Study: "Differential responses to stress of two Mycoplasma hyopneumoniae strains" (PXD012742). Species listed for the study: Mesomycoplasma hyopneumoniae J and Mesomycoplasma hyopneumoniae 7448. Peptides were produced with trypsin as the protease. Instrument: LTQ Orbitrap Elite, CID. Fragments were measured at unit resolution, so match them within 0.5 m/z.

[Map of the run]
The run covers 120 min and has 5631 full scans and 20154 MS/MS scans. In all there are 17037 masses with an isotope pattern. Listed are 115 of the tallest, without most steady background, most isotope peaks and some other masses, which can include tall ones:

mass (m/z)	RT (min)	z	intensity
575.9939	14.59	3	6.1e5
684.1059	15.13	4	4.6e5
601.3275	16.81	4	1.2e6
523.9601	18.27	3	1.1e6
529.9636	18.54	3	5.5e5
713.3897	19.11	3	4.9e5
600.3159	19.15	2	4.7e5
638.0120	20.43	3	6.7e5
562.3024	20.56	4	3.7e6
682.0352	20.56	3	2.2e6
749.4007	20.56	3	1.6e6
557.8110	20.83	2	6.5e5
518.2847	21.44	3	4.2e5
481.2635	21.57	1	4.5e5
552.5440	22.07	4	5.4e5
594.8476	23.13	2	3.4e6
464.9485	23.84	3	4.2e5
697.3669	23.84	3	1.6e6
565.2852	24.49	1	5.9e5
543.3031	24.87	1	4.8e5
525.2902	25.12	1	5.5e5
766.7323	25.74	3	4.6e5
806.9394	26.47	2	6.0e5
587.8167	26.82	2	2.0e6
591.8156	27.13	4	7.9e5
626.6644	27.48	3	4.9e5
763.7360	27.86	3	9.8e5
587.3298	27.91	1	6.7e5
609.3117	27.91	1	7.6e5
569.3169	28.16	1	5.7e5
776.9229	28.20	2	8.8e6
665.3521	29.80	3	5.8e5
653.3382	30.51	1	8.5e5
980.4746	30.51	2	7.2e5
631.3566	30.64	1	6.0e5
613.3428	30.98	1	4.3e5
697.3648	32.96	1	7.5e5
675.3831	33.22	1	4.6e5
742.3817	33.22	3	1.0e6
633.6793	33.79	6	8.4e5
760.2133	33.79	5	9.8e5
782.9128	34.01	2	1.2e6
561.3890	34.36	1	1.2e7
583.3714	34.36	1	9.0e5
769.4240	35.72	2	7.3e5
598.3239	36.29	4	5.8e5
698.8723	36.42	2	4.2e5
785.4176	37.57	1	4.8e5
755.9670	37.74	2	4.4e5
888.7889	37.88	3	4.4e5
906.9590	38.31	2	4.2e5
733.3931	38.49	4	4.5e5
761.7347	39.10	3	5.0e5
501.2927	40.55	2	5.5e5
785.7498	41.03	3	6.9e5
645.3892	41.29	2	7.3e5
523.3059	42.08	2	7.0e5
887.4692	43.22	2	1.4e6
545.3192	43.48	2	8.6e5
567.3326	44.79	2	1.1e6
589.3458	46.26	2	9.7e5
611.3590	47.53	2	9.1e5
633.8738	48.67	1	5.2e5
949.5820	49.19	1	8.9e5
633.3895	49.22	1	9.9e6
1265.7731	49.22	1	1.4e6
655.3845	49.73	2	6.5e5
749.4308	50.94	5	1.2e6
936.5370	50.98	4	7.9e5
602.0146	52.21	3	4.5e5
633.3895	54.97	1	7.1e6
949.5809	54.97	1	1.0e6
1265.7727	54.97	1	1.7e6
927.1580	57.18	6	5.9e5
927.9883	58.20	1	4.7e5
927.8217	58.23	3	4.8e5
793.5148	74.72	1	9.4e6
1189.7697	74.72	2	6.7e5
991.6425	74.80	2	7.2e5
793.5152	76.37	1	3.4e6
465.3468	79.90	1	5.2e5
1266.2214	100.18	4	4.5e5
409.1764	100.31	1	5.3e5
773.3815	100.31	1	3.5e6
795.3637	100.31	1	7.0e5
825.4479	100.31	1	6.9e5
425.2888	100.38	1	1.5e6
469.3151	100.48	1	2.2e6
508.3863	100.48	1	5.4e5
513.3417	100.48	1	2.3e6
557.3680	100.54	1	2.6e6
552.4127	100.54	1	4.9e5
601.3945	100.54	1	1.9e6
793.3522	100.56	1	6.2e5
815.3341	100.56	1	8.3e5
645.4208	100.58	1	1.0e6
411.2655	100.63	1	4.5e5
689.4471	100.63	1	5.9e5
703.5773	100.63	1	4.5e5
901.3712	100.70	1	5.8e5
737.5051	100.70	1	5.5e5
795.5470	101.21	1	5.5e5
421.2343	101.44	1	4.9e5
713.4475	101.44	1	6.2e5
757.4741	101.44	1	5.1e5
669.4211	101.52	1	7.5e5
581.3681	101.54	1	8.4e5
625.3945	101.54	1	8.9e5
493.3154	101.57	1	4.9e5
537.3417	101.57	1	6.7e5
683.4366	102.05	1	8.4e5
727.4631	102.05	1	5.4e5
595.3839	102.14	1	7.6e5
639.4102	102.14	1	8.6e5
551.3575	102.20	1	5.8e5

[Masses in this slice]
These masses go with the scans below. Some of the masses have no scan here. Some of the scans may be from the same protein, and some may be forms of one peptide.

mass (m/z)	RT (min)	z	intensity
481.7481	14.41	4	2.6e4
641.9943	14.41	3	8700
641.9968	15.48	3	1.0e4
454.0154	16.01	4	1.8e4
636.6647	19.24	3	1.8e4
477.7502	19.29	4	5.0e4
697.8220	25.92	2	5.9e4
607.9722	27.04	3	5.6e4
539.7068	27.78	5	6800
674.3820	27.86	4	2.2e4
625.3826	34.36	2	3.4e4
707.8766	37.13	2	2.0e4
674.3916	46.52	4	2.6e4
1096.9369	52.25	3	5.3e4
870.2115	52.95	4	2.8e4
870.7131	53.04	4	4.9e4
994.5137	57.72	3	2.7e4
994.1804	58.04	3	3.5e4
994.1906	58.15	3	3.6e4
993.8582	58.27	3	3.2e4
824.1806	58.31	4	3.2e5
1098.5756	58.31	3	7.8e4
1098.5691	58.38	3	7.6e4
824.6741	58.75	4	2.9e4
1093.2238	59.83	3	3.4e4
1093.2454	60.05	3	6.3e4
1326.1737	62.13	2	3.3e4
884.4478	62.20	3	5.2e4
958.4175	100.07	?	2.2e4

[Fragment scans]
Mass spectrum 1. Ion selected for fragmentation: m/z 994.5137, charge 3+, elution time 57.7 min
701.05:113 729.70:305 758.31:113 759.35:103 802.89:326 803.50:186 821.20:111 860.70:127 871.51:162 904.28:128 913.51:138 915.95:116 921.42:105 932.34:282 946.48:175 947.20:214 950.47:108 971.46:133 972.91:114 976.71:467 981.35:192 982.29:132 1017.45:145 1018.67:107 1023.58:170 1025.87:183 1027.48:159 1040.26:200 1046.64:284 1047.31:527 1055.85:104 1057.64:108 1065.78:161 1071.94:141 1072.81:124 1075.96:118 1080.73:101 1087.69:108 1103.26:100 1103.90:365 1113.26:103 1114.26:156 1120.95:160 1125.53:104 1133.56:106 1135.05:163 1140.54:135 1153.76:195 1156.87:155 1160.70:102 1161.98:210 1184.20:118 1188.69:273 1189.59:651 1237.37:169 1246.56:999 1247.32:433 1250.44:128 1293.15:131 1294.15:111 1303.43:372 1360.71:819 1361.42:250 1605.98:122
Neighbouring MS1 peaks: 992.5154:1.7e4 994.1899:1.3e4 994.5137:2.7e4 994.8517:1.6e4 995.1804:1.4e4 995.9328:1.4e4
Assignments: 701.05: y_12++, 729.70: y_13++ +G, 802.89: y_14++ +F, 1046.64: y_19++, 1103.26: y_20++ +L, 1160.70: y_21++ +N[+0.9840], 1189.59: y_22++ +G, 1246.56: y_23++ +D, 1303.43: y_24++ +I, 1360.71: y_25++ +D, 1125.53: b_21++, 1057.64: y_9-H2O, 758.31: b_7-H2O, 871.51: b_8-H2O, 946.48: y_8 or y_17++
Sequences that fit:
1. FLDIDGN[+0.9840]LLSSTVFGPIDETNDIRLSK at M+1 (fair)
2. FLDIDGNLLSSTVFGPIDETN[+0.9840]DIRLSK at M+1 (speculative)
Protein: Pyruvate dehydrogenase E1 component subunit alpha (pdhA, Q4A8P9)

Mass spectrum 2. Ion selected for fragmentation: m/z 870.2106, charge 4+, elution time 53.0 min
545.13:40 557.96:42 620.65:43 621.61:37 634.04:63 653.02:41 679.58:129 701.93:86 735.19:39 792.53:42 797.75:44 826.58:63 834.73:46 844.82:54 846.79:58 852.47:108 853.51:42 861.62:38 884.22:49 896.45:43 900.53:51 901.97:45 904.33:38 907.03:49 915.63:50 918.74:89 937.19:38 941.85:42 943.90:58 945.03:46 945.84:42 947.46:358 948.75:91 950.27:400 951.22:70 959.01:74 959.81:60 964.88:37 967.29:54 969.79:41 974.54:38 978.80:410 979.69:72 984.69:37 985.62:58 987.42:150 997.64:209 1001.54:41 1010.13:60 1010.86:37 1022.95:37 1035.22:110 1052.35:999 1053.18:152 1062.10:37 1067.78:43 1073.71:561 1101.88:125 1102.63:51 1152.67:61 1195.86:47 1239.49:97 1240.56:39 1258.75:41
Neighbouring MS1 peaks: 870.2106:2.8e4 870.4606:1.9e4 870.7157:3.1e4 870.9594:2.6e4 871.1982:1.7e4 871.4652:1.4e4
Assignments: 950.27: y_16++, 978.80: y_17++ +G, 1052.35: y_18++ +F, 701.93: y_18+++, 1101.88: y_19++ +V, 997.64: y_27+++, 1035.22: y_28+++ +I, 1073.71: b_29+++ or y_29+++, 1239.49: y_22++ or b_23++
Sequences that fit:
1. FLDIDGNLLSSTVFGPIDETNDIRLSKQEIK (good)
Protein: Pyruvate dehydrogenase E1 component subunit alpha (pdhA, Q4A8P9)

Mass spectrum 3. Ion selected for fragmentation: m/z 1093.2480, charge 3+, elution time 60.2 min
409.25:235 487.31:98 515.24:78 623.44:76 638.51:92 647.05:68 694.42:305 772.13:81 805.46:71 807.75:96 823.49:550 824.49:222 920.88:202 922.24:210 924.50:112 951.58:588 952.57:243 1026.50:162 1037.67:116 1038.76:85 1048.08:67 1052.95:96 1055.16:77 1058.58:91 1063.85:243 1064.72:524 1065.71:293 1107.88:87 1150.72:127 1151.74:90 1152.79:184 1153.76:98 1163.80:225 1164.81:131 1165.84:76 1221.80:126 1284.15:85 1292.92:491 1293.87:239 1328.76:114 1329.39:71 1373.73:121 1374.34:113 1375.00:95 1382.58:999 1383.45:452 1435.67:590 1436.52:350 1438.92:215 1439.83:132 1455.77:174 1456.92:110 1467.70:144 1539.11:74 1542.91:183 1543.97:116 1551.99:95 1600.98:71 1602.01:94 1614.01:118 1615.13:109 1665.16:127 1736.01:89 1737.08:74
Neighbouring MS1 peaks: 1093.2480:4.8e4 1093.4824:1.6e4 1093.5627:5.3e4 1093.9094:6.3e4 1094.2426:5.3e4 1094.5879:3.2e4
Assignments: 409.25: y_3 +YAR, 623.44: y_5 +VD, 694.42: y_6 +A, 823.49: y_7 +E, 951.58: y_8 +K, 1064.72: y_9 +I, 1163.80: y_10 +V, 647.05: y_11++ +E, 1455.77: y_12 +Y, 1542.91: y_13 +S, 772.13: y_13++, 1614.01: y_14 +A, 807.75: y_14++, 920.88: y_16++ +LL, 1063.85: y_19++ +GND, 1382.58: y_25++, 922.24: y_25+++, 1467.70: y_27++ +GI, 515.24: b_6, 1037.67: b_11, 1152.79: b_12 +D, 1551.99: b_16, 1736.01: b_18 +LA, 1107.88: b_22++, 1435.67: b_28++, 805.46: y_7-H2O, 1292.92: b_25++ or y_11, 1438.92: b_15 or y_26++, 824.49: y_7 M+1, 952.57: y_8 M+1, 1038.76: b_11 M+1, 1065.71: y_9 M+1, 1153.76: b_12 M+1, 1164.81: y_10 M+1, 1456.92: y_12 M+1, 1543.97: y_13 M+1, 1615.13: y_14 M+1, 1737.08: b_18 M+1
Sequences that fit:
1. AMAAGIPGIRVDGNDLLASYEVIKEAVDYAR (firm)
Protein: Pyruvate dehydrogenase E1 component subunit alpha (pdhA, Q4A8P9)

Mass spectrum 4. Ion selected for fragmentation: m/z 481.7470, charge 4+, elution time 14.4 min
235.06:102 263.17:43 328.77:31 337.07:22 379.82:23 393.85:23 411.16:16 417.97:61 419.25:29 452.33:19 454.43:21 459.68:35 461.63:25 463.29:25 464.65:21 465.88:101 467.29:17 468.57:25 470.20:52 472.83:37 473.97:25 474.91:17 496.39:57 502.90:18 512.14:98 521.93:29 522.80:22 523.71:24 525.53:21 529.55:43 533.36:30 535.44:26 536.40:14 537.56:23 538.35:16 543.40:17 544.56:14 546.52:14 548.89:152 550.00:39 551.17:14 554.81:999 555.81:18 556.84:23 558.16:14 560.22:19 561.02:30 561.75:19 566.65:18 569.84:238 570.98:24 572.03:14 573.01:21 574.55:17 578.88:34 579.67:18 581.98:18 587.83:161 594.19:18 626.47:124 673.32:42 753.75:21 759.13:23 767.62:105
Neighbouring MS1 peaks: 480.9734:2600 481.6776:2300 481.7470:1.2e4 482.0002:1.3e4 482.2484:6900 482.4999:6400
Assignments: 419.25: y_3 +MIR, 496.39: y_8++, 569.84: y_9++ +M[+15.9949], 626.47: y_10++ +I, 767.62: y_13++ +PGQ, 512.14: y_13+++, 554.81: y_14+++ +K, 587.83: y_15+++ +V, 263.17: b_2 +YV, 673.32: b_6, 548.89: y_14-H2O+++, 235.06: a_2
Sequences that fit:
1. YVKPGQIM[+15.9949]AKDEEMIR (firm)
Protein: Pyruvate dehydrogenase E1 component subunit alpha (pdhA, Q4A8P9)

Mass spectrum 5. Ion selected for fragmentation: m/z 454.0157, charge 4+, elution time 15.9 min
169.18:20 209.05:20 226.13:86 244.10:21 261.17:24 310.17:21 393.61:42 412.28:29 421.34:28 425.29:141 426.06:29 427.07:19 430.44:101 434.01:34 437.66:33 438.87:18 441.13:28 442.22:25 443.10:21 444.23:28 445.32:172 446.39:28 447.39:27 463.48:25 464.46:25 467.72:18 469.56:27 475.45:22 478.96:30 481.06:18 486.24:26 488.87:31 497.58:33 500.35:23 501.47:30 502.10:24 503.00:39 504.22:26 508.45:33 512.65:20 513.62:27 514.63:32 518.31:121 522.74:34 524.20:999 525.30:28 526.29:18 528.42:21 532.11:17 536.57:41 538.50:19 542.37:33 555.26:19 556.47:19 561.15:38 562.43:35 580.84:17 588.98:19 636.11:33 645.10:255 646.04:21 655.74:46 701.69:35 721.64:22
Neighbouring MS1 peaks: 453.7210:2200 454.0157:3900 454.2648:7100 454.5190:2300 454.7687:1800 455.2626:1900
Assignments: 261.17: y_2 +NK, 645.10: y_11++, 430.44: y_11+++, 524.20: y_14+++ +PAI, 412.28: b_4, 226.13: b_2-H2O
Sequences that fit:
1. DKPAIPTRVGFKIENK (good)
Protein: Large ribosomal subunit protein uL24 (rplX, Q4A8I2)

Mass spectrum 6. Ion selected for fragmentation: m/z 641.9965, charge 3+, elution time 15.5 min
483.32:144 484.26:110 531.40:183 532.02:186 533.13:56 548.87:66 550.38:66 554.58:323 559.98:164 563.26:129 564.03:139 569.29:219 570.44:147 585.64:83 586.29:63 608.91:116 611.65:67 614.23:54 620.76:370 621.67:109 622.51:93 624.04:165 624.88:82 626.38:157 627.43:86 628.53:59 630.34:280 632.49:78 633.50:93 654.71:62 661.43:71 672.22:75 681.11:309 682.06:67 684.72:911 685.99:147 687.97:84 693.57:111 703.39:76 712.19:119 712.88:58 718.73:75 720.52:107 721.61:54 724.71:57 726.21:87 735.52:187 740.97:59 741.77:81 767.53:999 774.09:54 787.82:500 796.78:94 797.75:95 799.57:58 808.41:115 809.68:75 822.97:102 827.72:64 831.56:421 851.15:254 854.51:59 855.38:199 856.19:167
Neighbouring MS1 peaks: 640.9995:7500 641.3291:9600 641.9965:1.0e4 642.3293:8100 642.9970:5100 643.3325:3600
The same neutral mass as scan 4, in a different charge state. A modification may sit on another residue here, which would move the fragments between the two sites. Recurring here: that scan's y_10++, y_13++ and y_14+++.
Assignments: 808.41: y_6, 626.38: y_10++, 767.53: y_13++ +PGQ, 831.56: y_14++ +K, 554.58: y_14+++, 681.11: b_12++
Sequences that fit:
1. YVKPGQIMAKDEEM[+15.9949]IR (good)
2. YVKPGQIM[+15.9949]AKDEEMIR (speculative)
Protein: Pyruvate dehydrogenase E1 component subunit alpha (pdhA, Q4A8P9)

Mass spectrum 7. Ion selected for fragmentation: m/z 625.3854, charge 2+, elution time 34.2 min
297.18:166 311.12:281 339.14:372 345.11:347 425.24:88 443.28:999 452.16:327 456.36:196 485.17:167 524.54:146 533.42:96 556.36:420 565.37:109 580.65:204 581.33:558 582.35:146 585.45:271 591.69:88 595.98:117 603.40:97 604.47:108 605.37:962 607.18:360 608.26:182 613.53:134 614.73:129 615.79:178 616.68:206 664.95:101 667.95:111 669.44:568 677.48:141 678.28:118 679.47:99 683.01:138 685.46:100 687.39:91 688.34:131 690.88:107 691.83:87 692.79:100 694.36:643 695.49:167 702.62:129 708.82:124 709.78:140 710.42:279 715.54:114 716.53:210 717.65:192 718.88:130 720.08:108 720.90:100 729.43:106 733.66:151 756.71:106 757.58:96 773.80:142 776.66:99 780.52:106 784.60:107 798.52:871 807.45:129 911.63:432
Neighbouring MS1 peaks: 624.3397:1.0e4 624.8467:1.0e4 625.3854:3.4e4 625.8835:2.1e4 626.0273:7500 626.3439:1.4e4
Assignments: 443.28: y_4, 556.36: y_5 +I, 669.44: y_6 +L, 798.52: y_7 +E, 911.63: y_8 +L, 339.14: b_4, 452.16: b_5 +L, 581.33: b_6 +E, 694.36: b_7 +L, 807.45: b_8 +I, 425.24: y_4-H2O, 780.52: y_7-H2O, 311.12: a_4, 582.35: b_6 M+1, 695.49: b_7 M+1
Sequences that fit:
1. [-17.0265]-QGAVLELIPAKK (good)
Protein: Large ribosomal subunit protein uL24 (rplX, Q4A8I2)

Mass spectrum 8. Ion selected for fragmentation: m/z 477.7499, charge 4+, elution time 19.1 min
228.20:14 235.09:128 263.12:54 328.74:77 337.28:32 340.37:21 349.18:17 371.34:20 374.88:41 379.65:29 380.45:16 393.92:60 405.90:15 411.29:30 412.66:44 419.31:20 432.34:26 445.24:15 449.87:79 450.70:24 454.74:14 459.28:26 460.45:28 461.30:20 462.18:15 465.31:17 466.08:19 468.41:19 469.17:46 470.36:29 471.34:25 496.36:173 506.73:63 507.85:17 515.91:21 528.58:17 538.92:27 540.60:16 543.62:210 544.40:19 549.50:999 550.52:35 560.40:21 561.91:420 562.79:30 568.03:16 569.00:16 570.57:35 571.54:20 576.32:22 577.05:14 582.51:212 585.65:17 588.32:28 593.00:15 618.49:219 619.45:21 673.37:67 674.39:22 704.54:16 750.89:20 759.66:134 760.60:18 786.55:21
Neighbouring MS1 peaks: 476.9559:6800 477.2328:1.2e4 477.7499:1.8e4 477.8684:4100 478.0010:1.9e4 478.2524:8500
Compared with scan 4, this peptide measures about 15.99 Da lighter. The peaks in common include that scan's b_2, b_6, y_3 and y_8++. Shifted by that mass, divided by the ion's charge: that scan's y_9++ to 561.91, y_10++ to 618.49, y_13++ to 759.66, y_14+++ to 549.50, y_15+++ to 582.51.
Assignments: 419.31: y_3 +MIR, 496.36: y_8++, 561.91: y_9++ +M, 618.49: y_10++ +I, 759.66: y_13++ +PGQ, 549.50: y_14+++ +K, 582.51: y_15+++ +V, 263.12: b_2 +YV, 673.37: b_6, 786.55: b_7 +I, 459.28: b_8++ +M, 235.09: a_2, 543.62: y_14-H2O+++ or y_14-NH3+++, 674.39: b_6 M+1
Sequences that fit:
1. YVKPGQIMAKDEEMIR (firm)
Protein: Pyruvate dehydrogenase E1 component subunit alpha (pdhA, Q4A8P9)

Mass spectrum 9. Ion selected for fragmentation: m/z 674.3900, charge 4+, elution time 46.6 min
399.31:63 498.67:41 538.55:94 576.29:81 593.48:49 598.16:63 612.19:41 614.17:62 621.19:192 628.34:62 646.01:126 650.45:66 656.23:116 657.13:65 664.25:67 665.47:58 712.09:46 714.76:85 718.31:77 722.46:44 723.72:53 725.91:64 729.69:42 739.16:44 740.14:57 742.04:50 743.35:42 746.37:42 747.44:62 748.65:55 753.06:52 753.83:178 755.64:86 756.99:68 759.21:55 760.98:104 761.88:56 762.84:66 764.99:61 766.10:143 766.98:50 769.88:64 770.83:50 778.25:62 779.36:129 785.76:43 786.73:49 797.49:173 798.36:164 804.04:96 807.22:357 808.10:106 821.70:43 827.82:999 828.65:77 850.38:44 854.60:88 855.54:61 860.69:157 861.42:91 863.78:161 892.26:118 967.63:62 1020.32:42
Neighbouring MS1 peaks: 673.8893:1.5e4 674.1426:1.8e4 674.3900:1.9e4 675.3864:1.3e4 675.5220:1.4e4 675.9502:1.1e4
Assignments: nothing assigned
Sequences that fit: not identified

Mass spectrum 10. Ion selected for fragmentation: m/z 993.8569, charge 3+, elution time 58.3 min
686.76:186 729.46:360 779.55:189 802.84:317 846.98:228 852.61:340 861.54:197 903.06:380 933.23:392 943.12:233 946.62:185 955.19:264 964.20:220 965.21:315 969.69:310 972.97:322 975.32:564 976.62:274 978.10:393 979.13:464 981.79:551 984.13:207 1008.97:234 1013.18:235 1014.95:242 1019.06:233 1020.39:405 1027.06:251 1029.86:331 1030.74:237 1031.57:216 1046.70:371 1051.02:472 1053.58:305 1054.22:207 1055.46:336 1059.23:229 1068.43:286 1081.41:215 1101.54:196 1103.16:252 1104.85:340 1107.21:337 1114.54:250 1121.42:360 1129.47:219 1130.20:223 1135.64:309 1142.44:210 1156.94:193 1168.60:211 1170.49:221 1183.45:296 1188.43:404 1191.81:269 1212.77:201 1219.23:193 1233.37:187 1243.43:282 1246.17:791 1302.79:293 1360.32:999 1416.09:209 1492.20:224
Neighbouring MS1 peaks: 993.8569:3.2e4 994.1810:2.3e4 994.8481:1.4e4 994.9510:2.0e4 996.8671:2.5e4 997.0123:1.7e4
Relative to scan 2, the neutral mass is about 498.26 Da lighter. Moved by the same mass, divided by the ion's charge: that scan's y_17++ to 729.46 (y_13++ here), y_18++ to 802.84 (y_14++ here), y_19++ to 852.61 (y_15++ here).
Assignments: 729.46: y_13++, 802.84: y_14++ +F, 852.61: y_15++ +V, 903.06: y_16++ +T, 1046.70: y_19++ +LSS, 1103.16: y_20++ +L, 1188.43: y_22++ +GN, 1246.17: y_23++ +D, 1302.79: y_24++ +I, 1360.32: y_25++ +D, 1068.43: b_20++, 1059.23: b_20-H2O++, 946.62: y_8 or y_17++
Sequences that fit:
1. FLDIDGNLLSSTVFGPIDETNDIRLSK (good)
Protein: Pyruvate dehydrogenase E1 component subunit alpha (pdhA, Q4A8P9)

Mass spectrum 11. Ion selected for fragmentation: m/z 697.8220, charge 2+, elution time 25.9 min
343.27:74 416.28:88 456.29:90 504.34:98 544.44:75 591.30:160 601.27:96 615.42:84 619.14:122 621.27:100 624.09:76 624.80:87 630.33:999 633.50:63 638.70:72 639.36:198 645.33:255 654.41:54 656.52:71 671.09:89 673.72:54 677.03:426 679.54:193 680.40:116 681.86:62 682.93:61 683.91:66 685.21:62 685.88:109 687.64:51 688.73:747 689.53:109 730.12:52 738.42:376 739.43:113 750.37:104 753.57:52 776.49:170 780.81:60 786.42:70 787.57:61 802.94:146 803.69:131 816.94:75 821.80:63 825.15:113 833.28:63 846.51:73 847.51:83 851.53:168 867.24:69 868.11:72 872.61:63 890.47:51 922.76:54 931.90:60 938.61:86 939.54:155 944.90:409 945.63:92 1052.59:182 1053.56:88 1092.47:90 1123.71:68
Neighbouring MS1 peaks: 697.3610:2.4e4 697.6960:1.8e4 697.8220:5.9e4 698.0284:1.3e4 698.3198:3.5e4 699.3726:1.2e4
Assignments: 416.28: y_3 +LQR, 544.44: y_4 +Q, 645.33: y_5 +T, 776.49: y_6 +M, 939.54: y_7 +Y, 456.29: b_4, 619.14: b_5 +Y, 750.37: b_6 +M, 851.53: b_7 +T, 1092.47: b_9 +QL, 601.27: b_5-H2O, 833.28: b_7-H2O, 688.73: precursor-H2O++
Sequences that fit:
1. [-17.0265]-QQDTYMTQLQR (firm)
Protein: Pyruvate dehydrogenase E1 component subunit alpha (pdhA, Q4A8P9)

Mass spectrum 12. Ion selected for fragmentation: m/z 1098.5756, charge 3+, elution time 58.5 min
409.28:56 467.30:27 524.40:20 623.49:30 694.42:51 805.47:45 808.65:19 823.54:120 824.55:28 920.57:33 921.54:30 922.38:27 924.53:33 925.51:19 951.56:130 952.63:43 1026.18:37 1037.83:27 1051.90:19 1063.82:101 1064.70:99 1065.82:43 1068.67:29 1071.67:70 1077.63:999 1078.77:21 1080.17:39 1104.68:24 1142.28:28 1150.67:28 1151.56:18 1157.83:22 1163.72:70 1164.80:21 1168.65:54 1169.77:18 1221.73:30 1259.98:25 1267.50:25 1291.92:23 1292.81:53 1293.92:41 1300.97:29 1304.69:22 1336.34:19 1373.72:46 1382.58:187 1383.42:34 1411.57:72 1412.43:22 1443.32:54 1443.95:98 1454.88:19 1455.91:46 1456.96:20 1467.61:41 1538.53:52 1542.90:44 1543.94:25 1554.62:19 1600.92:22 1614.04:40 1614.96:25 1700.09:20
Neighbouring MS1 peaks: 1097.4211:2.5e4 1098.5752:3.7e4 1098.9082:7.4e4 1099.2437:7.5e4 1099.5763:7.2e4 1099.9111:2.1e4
Compared with scan 3, the neutral mass is about 15.98 Da heavier. The peaks in common include that scan's y_9, y_10, y_12, y_13, y_14, y_19++, y_25++ and y_27++. Moved by the same mass, divided by the ion's charge: that scan's b_12 to 1168.65, b_28++ to 1443.32.
Assignments: 409.28: y_3 +YAR, 524.40: y_4 +D, 623.49: y_5 +V, 694.42: y_6 +A, 823.54: y_7 +E, 951.56: y_8 +K, 1064.70: y_9 +I, 1163.72: y_10 +V, 1292.81: y_11 +E, 1455.91: y_12 +Y, 1542.90: y_13 +S, 1614.04: y_14 +A, 1063.82: y_19++, 1382.58: y_25++, 1467.61: y_27++ +GI, 1538.53: y_29++ +AA, 1168.65: b_12, 1454.88: b_15 +GND, 1300.97: b_25++, 1443.32: b_28++ +AVD, 805.47: y_7-H2O, 1150.67: b_12-H2O, 824.55: y_7 M+1, 952.63: y_8 M+1, 1065.82: y_9 M+1, 1151.56: b_12-H2O M+1, 1164.80: y_10 M+1, 1169.77: b_12 M+1, 1293.92: y_11 M+1, 1456.96: y_12 M+1, 1543.94: y_13 M+1, 1614.96: y_14 M+1
Sequences that fit:
1. AM[+15.9949]AAGIPGIRVDGNDLLASYEVIKEAVDYAR (firm)
Protein: Pyruvate dehydrogenase E1 component subunit alpha (pdhA, Q4A8P9)

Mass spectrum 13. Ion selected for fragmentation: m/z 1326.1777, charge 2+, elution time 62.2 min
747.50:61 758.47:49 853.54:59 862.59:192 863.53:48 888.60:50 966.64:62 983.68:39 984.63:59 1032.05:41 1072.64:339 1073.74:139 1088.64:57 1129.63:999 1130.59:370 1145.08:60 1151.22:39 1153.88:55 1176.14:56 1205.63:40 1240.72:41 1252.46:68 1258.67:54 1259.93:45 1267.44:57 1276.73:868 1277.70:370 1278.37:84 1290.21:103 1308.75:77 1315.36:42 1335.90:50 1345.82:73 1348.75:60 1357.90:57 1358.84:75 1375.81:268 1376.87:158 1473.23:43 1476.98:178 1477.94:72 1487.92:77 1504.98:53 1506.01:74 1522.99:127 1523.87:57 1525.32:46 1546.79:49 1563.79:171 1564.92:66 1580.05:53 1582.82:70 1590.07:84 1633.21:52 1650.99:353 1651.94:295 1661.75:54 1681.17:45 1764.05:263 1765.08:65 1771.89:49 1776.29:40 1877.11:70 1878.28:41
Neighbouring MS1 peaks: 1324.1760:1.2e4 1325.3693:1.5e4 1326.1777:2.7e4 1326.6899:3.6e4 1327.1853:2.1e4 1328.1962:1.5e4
Assignments: 862.59: y_7, 1072.64: y_9 +PI, 1129.63: y_10 +G, 1476.98: y_13 +TVF, 1563.79: y_14 +S, 1650.99: y_15 +S, 1764.05: y_16 +L, 888.60: b_8, 1088.64: b_10 +LS, 1522.99: b_14, 1580.05: b_15 +G, 1546.79: y_14-NH3, 758.47: b_7-NH3, 983.68: b_9-H2O, 984.63: b_9-NH3, 1504.98: b_14-H2O, 1276.73: y_11 or b_12, 1375.81: y_12 or b_13, 863.53: y_7 M+1, 1073.74: y_9 M+1, 1130.59: y_10 M+1, 1477.94: y_13 M+1, 1523.87: b_14 M+1, 1564.92: y_14 M+1, 1651.94: y_15 M+1, 1765.08: y_16 M+1
Sequences that fit:
1. FLDIDGNLLSSTVFGPIDETNDIR (firm)
Protein: Pyruvate dehydrogenase E1 component subunit alpha (pdhA, Q4A8P9)

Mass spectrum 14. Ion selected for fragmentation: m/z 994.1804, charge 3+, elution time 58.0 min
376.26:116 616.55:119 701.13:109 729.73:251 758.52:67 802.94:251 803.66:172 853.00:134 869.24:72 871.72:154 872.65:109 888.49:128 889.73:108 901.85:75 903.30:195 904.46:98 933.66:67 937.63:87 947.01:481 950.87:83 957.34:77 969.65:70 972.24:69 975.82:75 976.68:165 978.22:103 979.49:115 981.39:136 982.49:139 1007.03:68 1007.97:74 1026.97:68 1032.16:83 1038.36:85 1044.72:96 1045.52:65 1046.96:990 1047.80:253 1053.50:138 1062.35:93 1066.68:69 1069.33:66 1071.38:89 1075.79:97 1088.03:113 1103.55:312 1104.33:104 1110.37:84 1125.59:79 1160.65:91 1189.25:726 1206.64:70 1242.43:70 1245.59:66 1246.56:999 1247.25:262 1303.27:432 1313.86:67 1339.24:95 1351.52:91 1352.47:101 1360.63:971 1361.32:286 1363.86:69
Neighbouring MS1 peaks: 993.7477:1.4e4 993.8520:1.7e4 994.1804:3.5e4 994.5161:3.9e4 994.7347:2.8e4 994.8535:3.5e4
Against scan 10, the neutral mass is about 0.97 Da heavier. The peaks in common include scan 10's y_13++, y_15++, y_19++, y_20++, y_23++, y_24++ and y_25++.
Assignments: 616.55: y_5, 729.73: y_13++, 803.66: y_14++ +F, 853.00: y_15++ +V, 947.01: y_17++ +ST, 1046.96: y_19++ +LS, 1103.55: y_20++ +L, 1160.65: y_21++ +N, 1189.25: y_22++ +G, 1246.56: y_23++ +D, 1303.27: y_24++ +I, 869.24: y_24+++, 1360.63: y_25++ +D, 376.26: b_3 +FLD, 888.49: b_8, 1125.59: b_21++, 758.52: b_7-NH3
Sequences that fit:
1. FLDIDGNLLSSTVFGPIDETN[+0.9840]DIRLSK (good)
Protein: Pyruvate dehydrogenase E1 component subunit alpha (pdhA, Q4A8P9)

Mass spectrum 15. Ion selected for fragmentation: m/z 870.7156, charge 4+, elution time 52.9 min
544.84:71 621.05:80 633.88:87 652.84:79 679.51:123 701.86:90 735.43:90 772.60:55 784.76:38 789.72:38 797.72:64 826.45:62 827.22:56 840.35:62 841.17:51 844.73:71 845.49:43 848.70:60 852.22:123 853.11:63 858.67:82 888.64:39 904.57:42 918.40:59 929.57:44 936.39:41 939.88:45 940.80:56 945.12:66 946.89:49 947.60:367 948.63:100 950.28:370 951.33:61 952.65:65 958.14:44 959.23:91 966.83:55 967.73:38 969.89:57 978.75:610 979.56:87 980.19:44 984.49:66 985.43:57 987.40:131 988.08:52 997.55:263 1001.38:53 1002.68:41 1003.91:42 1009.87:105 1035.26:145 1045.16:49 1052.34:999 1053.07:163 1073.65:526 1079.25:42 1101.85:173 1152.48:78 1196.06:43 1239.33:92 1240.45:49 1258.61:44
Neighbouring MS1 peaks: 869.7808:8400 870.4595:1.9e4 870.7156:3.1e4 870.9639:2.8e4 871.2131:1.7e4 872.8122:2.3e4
Assignments: 950.28: y_16++, 633.88: y_16+++, 978.75: y_17++ +G, 1052.34: y_18++ +F, 701.86: y_18+++, 1101.85: y_19++ +V, 959.23: y_26+++, 997.55: y_27+++ +D, 1035.26: y_28+++ +I, 1258.61: b_12-H2O, 1073.65: b_29+++ or y_29+++, 1239.33: y_22++ or b_23++
Sequences that fit:
1. FLDIDGNLLSSTVFGPIDETNDIRLSKQEIK at M+2 (tentative)
2. FLDIDGNLLSSTVFGPIDETNDIRLSKQ[+0.9840]EIK at M+1 (speculative)
3. FLDIDGN[+0.9840]LLSSTVFGPIDETNDIRLSKQEIK at M+1 (speculative)
4. FLDIDGNLLSSTVFGPIDETN[+0.9840]DIRLSKQEIK at M+1 (speculative)
Protein: Pyruvate dehydrogenase E1 component subunit alpha (pdhA, Q4A8P9)

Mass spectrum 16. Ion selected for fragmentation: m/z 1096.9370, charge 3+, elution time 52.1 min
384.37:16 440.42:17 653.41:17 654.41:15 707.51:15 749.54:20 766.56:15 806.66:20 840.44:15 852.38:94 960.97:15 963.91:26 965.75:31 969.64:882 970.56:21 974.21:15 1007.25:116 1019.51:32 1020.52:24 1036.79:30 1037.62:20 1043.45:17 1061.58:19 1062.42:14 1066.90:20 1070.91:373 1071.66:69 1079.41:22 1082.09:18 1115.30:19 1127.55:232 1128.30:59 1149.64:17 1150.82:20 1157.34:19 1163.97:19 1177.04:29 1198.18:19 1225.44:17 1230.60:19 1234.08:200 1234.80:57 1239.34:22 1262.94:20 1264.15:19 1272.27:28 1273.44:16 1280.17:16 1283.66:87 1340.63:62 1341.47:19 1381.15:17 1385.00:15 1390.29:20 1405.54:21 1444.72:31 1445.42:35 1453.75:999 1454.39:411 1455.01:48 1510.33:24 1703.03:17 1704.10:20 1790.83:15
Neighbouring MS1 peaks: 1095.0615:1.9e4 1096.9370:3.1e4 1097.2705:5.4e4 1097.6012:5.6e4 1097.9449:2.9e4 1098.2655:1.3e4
Assignments: 852.38: y_17++, 965.75: y_19++ +NI, 1070.91: y_21++ +PI, 1127.55: y_22++ +L, 1177.04: y_23++ +V, 1234.08: y_24++ +N, 1283.66: y_25++ +V, 1340.63: y_26++ +N, 1453.75: y_28++ +PE, 1007.25: y_29+++ +I, 1036.79: b_10, 1019.51: b_10-NH3, 1020.52: b_10-NH3 M+1, 1037.62: b_10 M+1
Sequences that fit:
1. GNVIPENVNVLPINIPIGTQFSHAAGIAYAAK (good)
Protein: Pyruvate dehydrogenase E1 component subunit alpha (pdhA, Q4A8P9)

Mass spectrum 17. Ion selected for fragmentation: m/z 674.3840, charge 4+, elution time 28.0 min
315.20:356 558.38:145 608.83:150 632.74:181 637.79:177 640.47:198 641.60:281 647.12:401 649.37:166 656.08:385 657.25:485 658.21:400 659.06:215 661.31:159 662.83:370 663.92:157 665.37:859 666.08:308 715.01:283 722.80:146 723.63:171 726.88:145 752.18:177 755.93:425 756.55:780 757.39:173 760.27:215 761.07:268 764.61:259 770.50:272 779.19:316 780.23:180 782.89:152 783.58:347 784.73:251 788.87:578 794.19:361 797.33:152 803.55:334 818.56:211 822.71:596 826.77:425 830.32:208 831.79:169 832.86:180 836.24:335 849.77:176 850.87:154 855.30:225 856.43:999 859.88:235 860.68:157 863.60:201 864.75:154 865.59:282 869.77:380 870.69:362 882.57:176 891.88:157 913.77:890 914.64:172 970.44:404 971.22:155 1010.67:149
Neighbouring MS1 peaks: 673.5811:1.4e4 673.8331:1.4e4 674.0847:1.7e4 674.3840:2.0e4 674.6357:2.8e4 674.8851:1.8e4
Assignments: 315.20: y_3 +PAK, 783.58: y_7, 882.57: y_8 +V, 1010.67: y_10 +GA, 662.83: y_13++ +GKQ, 726.88: y_14++ +K, 913.77: y_18++, 970.44: y_19++ +L, 647.12: y_19+++, 856.43: y_25+++, 558.38: b_5, 657.25: b_6 +V, 756.55: b_7 +V, 715.01: b_14++, 779.19: b_15++ +K, 826.77: b_24+++, 865.59: y_8-NH3, 869.77: y_17++ or b_8, 757.39: b_7 M+1
Sequences that fit:
1. KNDTVVVLSGDDKGKQGAVLELIPAK (firm)
Protein: Large ribosomal subunit protein uL24 (rplX, Q4A8I2)

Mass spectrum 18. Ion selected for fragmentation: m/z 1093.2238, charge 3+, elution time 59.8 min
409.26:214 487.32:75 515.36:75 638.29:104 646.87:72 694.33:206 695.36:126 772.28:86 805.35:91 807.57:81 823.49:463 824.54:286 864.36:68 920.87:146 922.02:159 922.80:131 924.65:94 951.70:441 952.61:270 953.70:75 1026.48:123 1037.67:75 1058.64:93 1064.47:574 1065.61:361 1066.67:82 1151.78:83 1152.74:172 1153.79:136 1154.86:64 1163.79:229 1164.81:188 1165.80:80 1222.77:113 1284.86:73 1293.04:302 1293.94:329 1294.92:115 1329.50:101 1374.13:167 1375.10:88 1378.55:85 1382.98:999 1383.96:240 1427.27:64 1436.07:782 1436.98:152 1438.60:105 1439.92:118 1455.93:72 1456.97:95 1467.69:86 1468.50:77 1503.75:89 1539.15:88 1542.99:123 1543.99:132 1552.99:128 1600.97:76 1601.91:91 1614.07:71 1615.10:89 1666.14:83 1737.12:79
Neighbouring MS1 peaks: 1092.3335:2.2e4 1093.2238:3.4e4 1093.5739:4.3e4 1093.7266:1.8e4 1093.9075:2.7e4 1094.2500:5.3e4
The same precursor as scan 3 and at about the same time. Recurring here: scan 3's y_12, y_13, y_13++, y_14, y_14++, y_16++, y_25+++ and y_27++.
Assignments: 409.26: y_3 +YAR, 694.33: y_6 +AVD, 823.49: y_7 +E, 951.70: y_8 +K, 1064.47: y_9 +I, 1163.79: y_10 +V, 1455.93: y_12 +YE, 1542.99: y_13 +S, 772.28: y_13++, 1614.07: y_14 +A, 807.57: y_14++, 864.36: y_15++ +L, 920.87: y_16++ +L, 922.02: y_25+++, 1467.69: y_27++ +GI, 515.36: b_6, 1037.67: b_11, 1152.74: b_12 +D, 1293.04: b_25++, 487.32: a_6, 824.54: y_7 M+1, 952.61: y_8 M+1, 1065.61: y_9 M+1, 1153.79: b_12 M+1, 1164.81: y_10 M+1, 1615.10: y_14 M+1
Sequences that fit:
1. AMAAGIPGIRVDGNDLLASYEVIKEAVDYAR (good)
Protein: Pyruvate dehydrogenase E1 component subunit alpha (pdhA, Q4A8P9)

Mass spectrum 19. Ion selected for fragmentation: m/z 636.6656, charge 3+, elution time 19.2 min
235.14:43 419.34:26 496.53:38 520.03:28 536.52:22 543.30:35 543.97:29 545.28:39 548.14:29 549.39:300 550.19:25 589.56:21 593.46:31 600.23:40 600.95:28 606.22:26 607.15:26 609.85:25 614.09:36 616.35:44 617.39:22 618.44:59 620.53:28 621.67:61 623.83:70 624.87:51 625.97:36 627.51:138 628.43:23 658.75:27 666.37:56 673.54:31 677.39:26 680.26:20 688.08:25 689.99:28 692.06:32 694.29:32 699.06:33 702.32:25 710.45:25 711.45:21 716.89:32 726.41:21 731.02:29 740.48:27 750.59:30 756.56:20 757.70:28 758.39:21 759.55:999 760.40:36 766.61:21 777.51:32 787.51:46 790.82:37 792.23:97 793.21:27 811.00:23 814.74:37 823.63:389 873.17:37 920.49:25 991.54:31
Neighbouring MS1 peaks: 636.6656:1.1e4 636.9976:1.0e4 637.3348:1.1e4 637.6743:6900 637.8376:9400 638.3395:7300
Same neutral mass as scan 8, in a different charge state and at about the same time. Shared peaks include scan 8's y_3, y_13++ and y_14+++.
Assignments: 419.34: y_3 +MIR, 677.39: y_5 +EE, 792.23: y_6 +D, 920.49: y_7 +K, 991.54: y_8 +A, 759.55: y_13++, 823.63: y_14++ +K, 549.39: y_14+++, 545.28: b_5, 235.14: a_2, 793.21: y_6 M+1
Sequences that fit:
1. YVKPGQIMAKDEEMIR (firm)
Protein: Pyruvate dehydrogenase E1 component subunit alpha (pdhA, Q4A8P9)

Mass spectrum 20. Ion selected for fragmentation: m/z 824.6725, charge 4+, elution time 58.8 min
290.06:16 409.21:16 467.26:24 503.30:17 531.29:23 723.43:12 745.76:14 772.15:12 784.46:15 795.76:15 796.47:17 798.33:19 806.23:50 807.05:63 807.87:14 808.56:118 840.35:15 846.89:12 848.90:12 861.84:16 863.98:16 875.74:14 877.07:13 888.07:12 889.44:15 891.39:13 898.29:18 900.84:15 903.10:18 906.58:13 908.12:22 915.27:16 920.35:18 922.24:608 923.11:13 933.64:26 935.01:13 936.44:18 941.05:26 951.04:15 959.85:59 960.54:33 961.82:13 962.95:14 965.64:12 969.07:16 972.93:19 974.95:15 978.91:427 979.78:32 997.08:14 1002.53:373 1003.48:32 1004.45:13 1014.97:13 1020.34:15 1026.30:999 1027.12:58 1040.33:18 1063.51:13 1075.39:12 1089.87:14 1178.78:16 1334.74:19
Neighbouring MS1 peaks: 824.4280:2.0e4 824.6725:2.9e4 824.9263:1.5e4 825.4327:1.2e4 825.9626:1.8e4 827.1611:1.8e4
Assignments: 922.24: y_25+++, 959.85: y_26+++ +I, 978.91: y_27+++ +G, 1002.53: y_28+++ +A, 531.29: b_6, 806.23: y_7-NH3, 933.64: y_8-H2O, 1026.30: y_29+++ or y_18-H2O++
Sequences that fit:
1. AM[+15.9949]AAGIPGIRVDGNDLLASYEVIKEAVDYAR at M+2 (fair)
2. AM[+15.9949]AAGIPGIRVDGN[+0.9840]DLLASYEVIKEAVDYAR at M+1 (speculative)
Protein: Pyruvate dehydrogenase E1 component subunit alpha (pdhA, Q4A8P9)

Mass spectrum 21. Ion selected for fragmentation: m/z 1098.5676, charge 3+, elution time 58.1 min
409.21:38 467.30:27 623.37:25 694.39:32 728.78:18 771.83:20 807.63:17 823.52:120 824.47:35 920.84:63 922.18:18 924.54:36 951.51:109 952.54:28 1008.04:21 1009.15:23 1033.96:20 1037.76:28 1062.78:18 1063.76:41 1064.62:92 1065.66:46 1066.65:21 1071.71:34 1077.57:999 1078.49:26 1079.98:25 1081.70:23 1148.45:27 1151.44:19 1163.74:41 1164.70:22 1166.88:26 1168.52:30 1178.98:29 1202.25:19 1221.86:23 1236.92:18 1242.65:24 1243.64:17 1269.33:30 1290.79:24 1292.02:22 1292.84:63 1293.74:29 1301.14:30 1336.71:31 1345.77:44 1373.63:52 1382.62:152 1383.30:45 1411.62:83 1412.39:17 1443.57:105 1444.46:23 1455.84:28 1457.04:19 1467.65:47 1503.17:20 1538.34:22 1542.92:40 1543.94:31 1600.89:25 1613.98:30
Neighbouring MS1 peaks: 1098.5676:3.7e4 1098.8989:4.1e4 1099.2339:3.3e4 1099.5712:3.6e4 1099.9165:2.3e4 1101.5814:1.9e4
The same precursor as scan 12 and at about the same time. The peaks in common include that scan's y_10, y_11, y_12, y_13, y_14, y_19++, y_25++ and y_29++.
Assignments: 409.21: y_3 +YAR, 623.37: y_5 +VD, 694.39: y_6 +A, 823.52: y_7 +E, 951.51: y_8 +K, 1064.62: y_9 +I, 1163.74: y_10 +V, 1292.84: y_11 +E, 1455.84: y_12 +Y, 1542.92: y_13 +S, 1613.98: y_14 +A, 920.84: y_16++ +LL, 1063.76: y_19++ +GND, 1382.62: y_25++, 1538.34: y_29++, 1168.52: b_12, 1443.57: b_28++, 824.47: y_7 M+1, 952.54: y_8 M+1, 1065.66: y_9 M+1, 1164.70: y_10 M+1, 1293.74: y_11 M+1, 1543.94: y_13 M+1
Sequences that fit:
1. AM[+15.9949]AAGIPGIRVDGNDLLASYEVIKEAVDYAR (firm)
Protein: Pyruvate dehydrogenase E1 component subunit alpha (pdhA, Q4A8P9)

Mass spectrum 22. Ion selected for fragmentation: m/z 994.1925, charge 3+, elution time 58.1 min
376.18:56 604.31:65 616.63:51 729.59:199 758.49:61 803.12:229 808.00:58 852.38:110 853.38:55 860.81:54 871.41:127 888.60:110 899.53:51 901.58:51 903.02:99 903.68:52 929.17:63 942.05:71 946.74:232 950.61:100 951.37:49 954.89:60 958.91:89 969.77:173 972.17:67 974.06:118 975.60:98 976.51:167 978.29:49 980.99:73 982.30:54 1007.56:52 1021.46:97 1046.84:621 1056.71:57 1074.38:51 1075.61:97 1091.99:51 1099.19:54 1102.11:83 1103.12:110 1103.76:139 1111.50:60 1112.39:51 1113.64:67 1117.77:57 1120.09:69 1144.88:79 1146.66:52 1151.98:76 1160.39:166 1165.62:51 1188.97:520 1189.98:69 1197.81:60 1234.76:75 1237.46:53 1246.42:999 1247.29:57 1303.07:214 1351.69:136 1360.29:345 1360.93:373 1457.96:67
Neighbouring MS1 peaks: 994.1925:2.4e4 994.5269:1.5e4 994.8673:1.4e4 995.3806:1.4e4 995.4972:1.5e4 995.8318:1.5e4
Assignments: 616.63: y_5, 1075.61: y_9, 1457.96: y_13, 729.59: y_13++, 803.12: y_14++ +F, 852.38: y_15++ +V, 903.02: y_16++ +T, 1046.84: y_19++ +LSS, 1103.12: y_20++ +L, 1160.39: y_21++ +N, 1188.97: y_22++ +G, 1246.42: y_23++ +D, 1303.07: y_24++ +I, 1360.29: y_25++ +D, 376.18: b_3 +FLD, 604.31: b_5 +ID, 888.60: b_8 +GNL, 758.49: b_7-NH3, 871.41: b_8-NH3, 946.74: y_8 or y_17++
Sequences that fit:
1. FLDIDGNLLSSTVFGPIDETNDIRLSK at M+1 (good)
2. FLDIDGN[+0.9840]LLSSTVFGPIDETNDIRLSK (speculative)
Protein: Pyruvate dehydrogenase E1 component subunit alpha (pdhA, Q4A8P9)

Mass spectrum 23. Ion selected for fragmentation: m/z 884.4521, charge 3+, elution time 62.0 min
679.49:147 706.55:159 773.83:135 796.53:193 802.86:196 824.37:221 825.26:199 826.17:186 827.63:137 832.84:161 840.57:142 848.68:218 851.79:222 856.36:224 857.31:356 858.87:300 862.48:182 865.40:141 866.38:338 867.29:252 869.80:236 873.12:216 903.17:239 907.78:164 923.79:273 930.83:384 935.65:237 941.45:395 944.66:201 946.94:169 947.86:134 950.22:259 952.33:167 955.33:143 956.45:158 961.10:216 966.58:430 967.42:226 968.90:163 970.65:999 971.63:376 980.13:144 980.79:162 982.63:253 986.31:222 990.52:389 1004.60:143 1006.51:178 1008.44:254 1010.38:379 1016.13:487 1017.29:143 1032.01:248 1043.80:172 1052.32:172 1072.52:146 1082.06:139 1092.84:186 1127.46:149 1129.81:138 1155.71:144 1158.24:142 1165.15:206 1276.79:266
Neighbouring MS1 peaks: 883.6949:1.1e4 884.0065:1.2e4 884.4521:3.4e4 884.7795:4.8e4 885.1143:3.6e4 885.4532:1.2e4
Assignments: 862.48: y_7, 1072.52: y_9 +PI, 1082.06: y_20++, 1276.79: y_11 or b_12
Sequences that fit:
1. FLDIDGNLLSSTVFGPIDETNDIR (good)
Protein: Pyruvate dehydrogenase E1 component subunit alpha (pdhA, Q4A8P9)

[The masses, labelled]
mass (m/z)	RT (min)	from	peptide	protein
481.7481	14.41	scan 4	YVKPGQIM[+15.9949]AKDEEMIR	pdhA
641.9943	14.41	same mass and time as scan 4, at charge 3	YVKPGQIM[+15.9949]AKDEEMIR	pdhA
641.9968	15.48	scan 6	YVKPGQIMAKDEEM[+15.9949]IR (site uncertain)	pdhA
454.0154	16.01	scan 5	DKPAIPTRVGFKIENK	rplX
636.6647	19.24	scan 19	YVKPGQIMAKDEEMIR	pdhA
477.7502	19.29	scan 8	YVKPGQIMAKDEEMIR	pdhA
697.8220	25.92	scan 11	[-17.0265]-QQDTYMTQLQR	pdhA
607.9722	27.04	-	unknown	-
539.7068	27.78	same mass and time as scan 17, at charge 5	KNDTVVVLSGDDKGKQGAVLELIPAK	rplX
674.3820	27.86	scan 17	KNDTVVVLSGDDKGKQGAVLELIPAK	rplX
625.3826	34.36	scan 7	[-17.0265]-QGAVLELIPAKK	rplX
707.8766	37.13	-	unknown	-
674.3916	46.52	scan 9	unknown	-
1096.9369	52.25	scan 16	GNVIPENVNVLPINIPIGTQFSHAAGIAYAAK	pdhA
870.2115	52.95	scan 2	FLDIDGNLLSSTVFGPIDETNDIRLSKQEIK	pdhA
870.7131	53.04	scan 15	FLDIDGNLLSSTVFGPIDETNDIRLSKQEIK at M+2 (uncertain)	pdhA
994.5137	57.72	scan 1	FLDIDGN[+0.9840]LLSSTVFGPIDETNDIRLSK at M+1 (uncertain)	pdhA
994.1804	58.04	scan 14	FLDIDGNLLSSTVFGPIDETN[+0.9840]DIRLSK	pdhA
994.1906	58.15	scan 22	FLDIDGNLLSSTVFGPIDETNDIRLSK at M+1	pdhA
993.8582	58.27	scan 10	FLDIDGNLLSSTVFGPIDETNDIRLSK	pdhA
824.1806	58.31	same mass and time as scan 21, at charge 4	AM[+15.9949]AAGIPGIRVDGNDLLASYEVIKEAVDYAR	pdhA
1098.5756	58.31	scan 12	AM[+15.9949]AAGIPGIRVDGNDLLASYEVIKEAVDYAR	pdhA
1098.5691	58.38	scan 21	AM[+15.9949]AAGIPGIRVDGNDLLASYEVIKEAVDYAR	pdhA
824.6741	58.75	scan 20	AM[+15.9949]AAGIPGIRVDGNDLLASYEVIKEAVDYAR at M+2 (uncertain)	pdhA
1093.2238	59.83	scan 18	AMAAGIPGIRVDGNDLLASYEVIKEAVDYAR	pdhA
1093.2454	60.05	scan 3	AMAAGIPGIRVDGNDLLASYEVIKEAVDYAR	pdhA
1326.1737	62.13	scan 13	FLDIDGNLLSSTVFGPIDETNDIR	pdhA
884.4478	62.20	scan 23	FLDIDGNLLSSTVFGPIDETNDIR	pdhA
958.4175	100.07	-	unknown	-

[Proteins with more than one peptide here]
- Scans 1, 2, 3, 4, 6, 8, 10, 11, 12, 13, 14, 15, 16, 18, 19, 20, 21, 22 and 23: 7 peptides of Pyruvate dehydrogenase E1 component subunit alpha (pdhA, Q4A8P9). These scans cover residues 6-52, 63-73, 133-164 and 228-258 of its 374 residues.
- Scans 5, 7 and 17: 3 peptides of Large ribosomal subunit protein uL24 (rplX, Q4A8I2). These scans cover residues 6-32 and 79-94 of its 107 residues.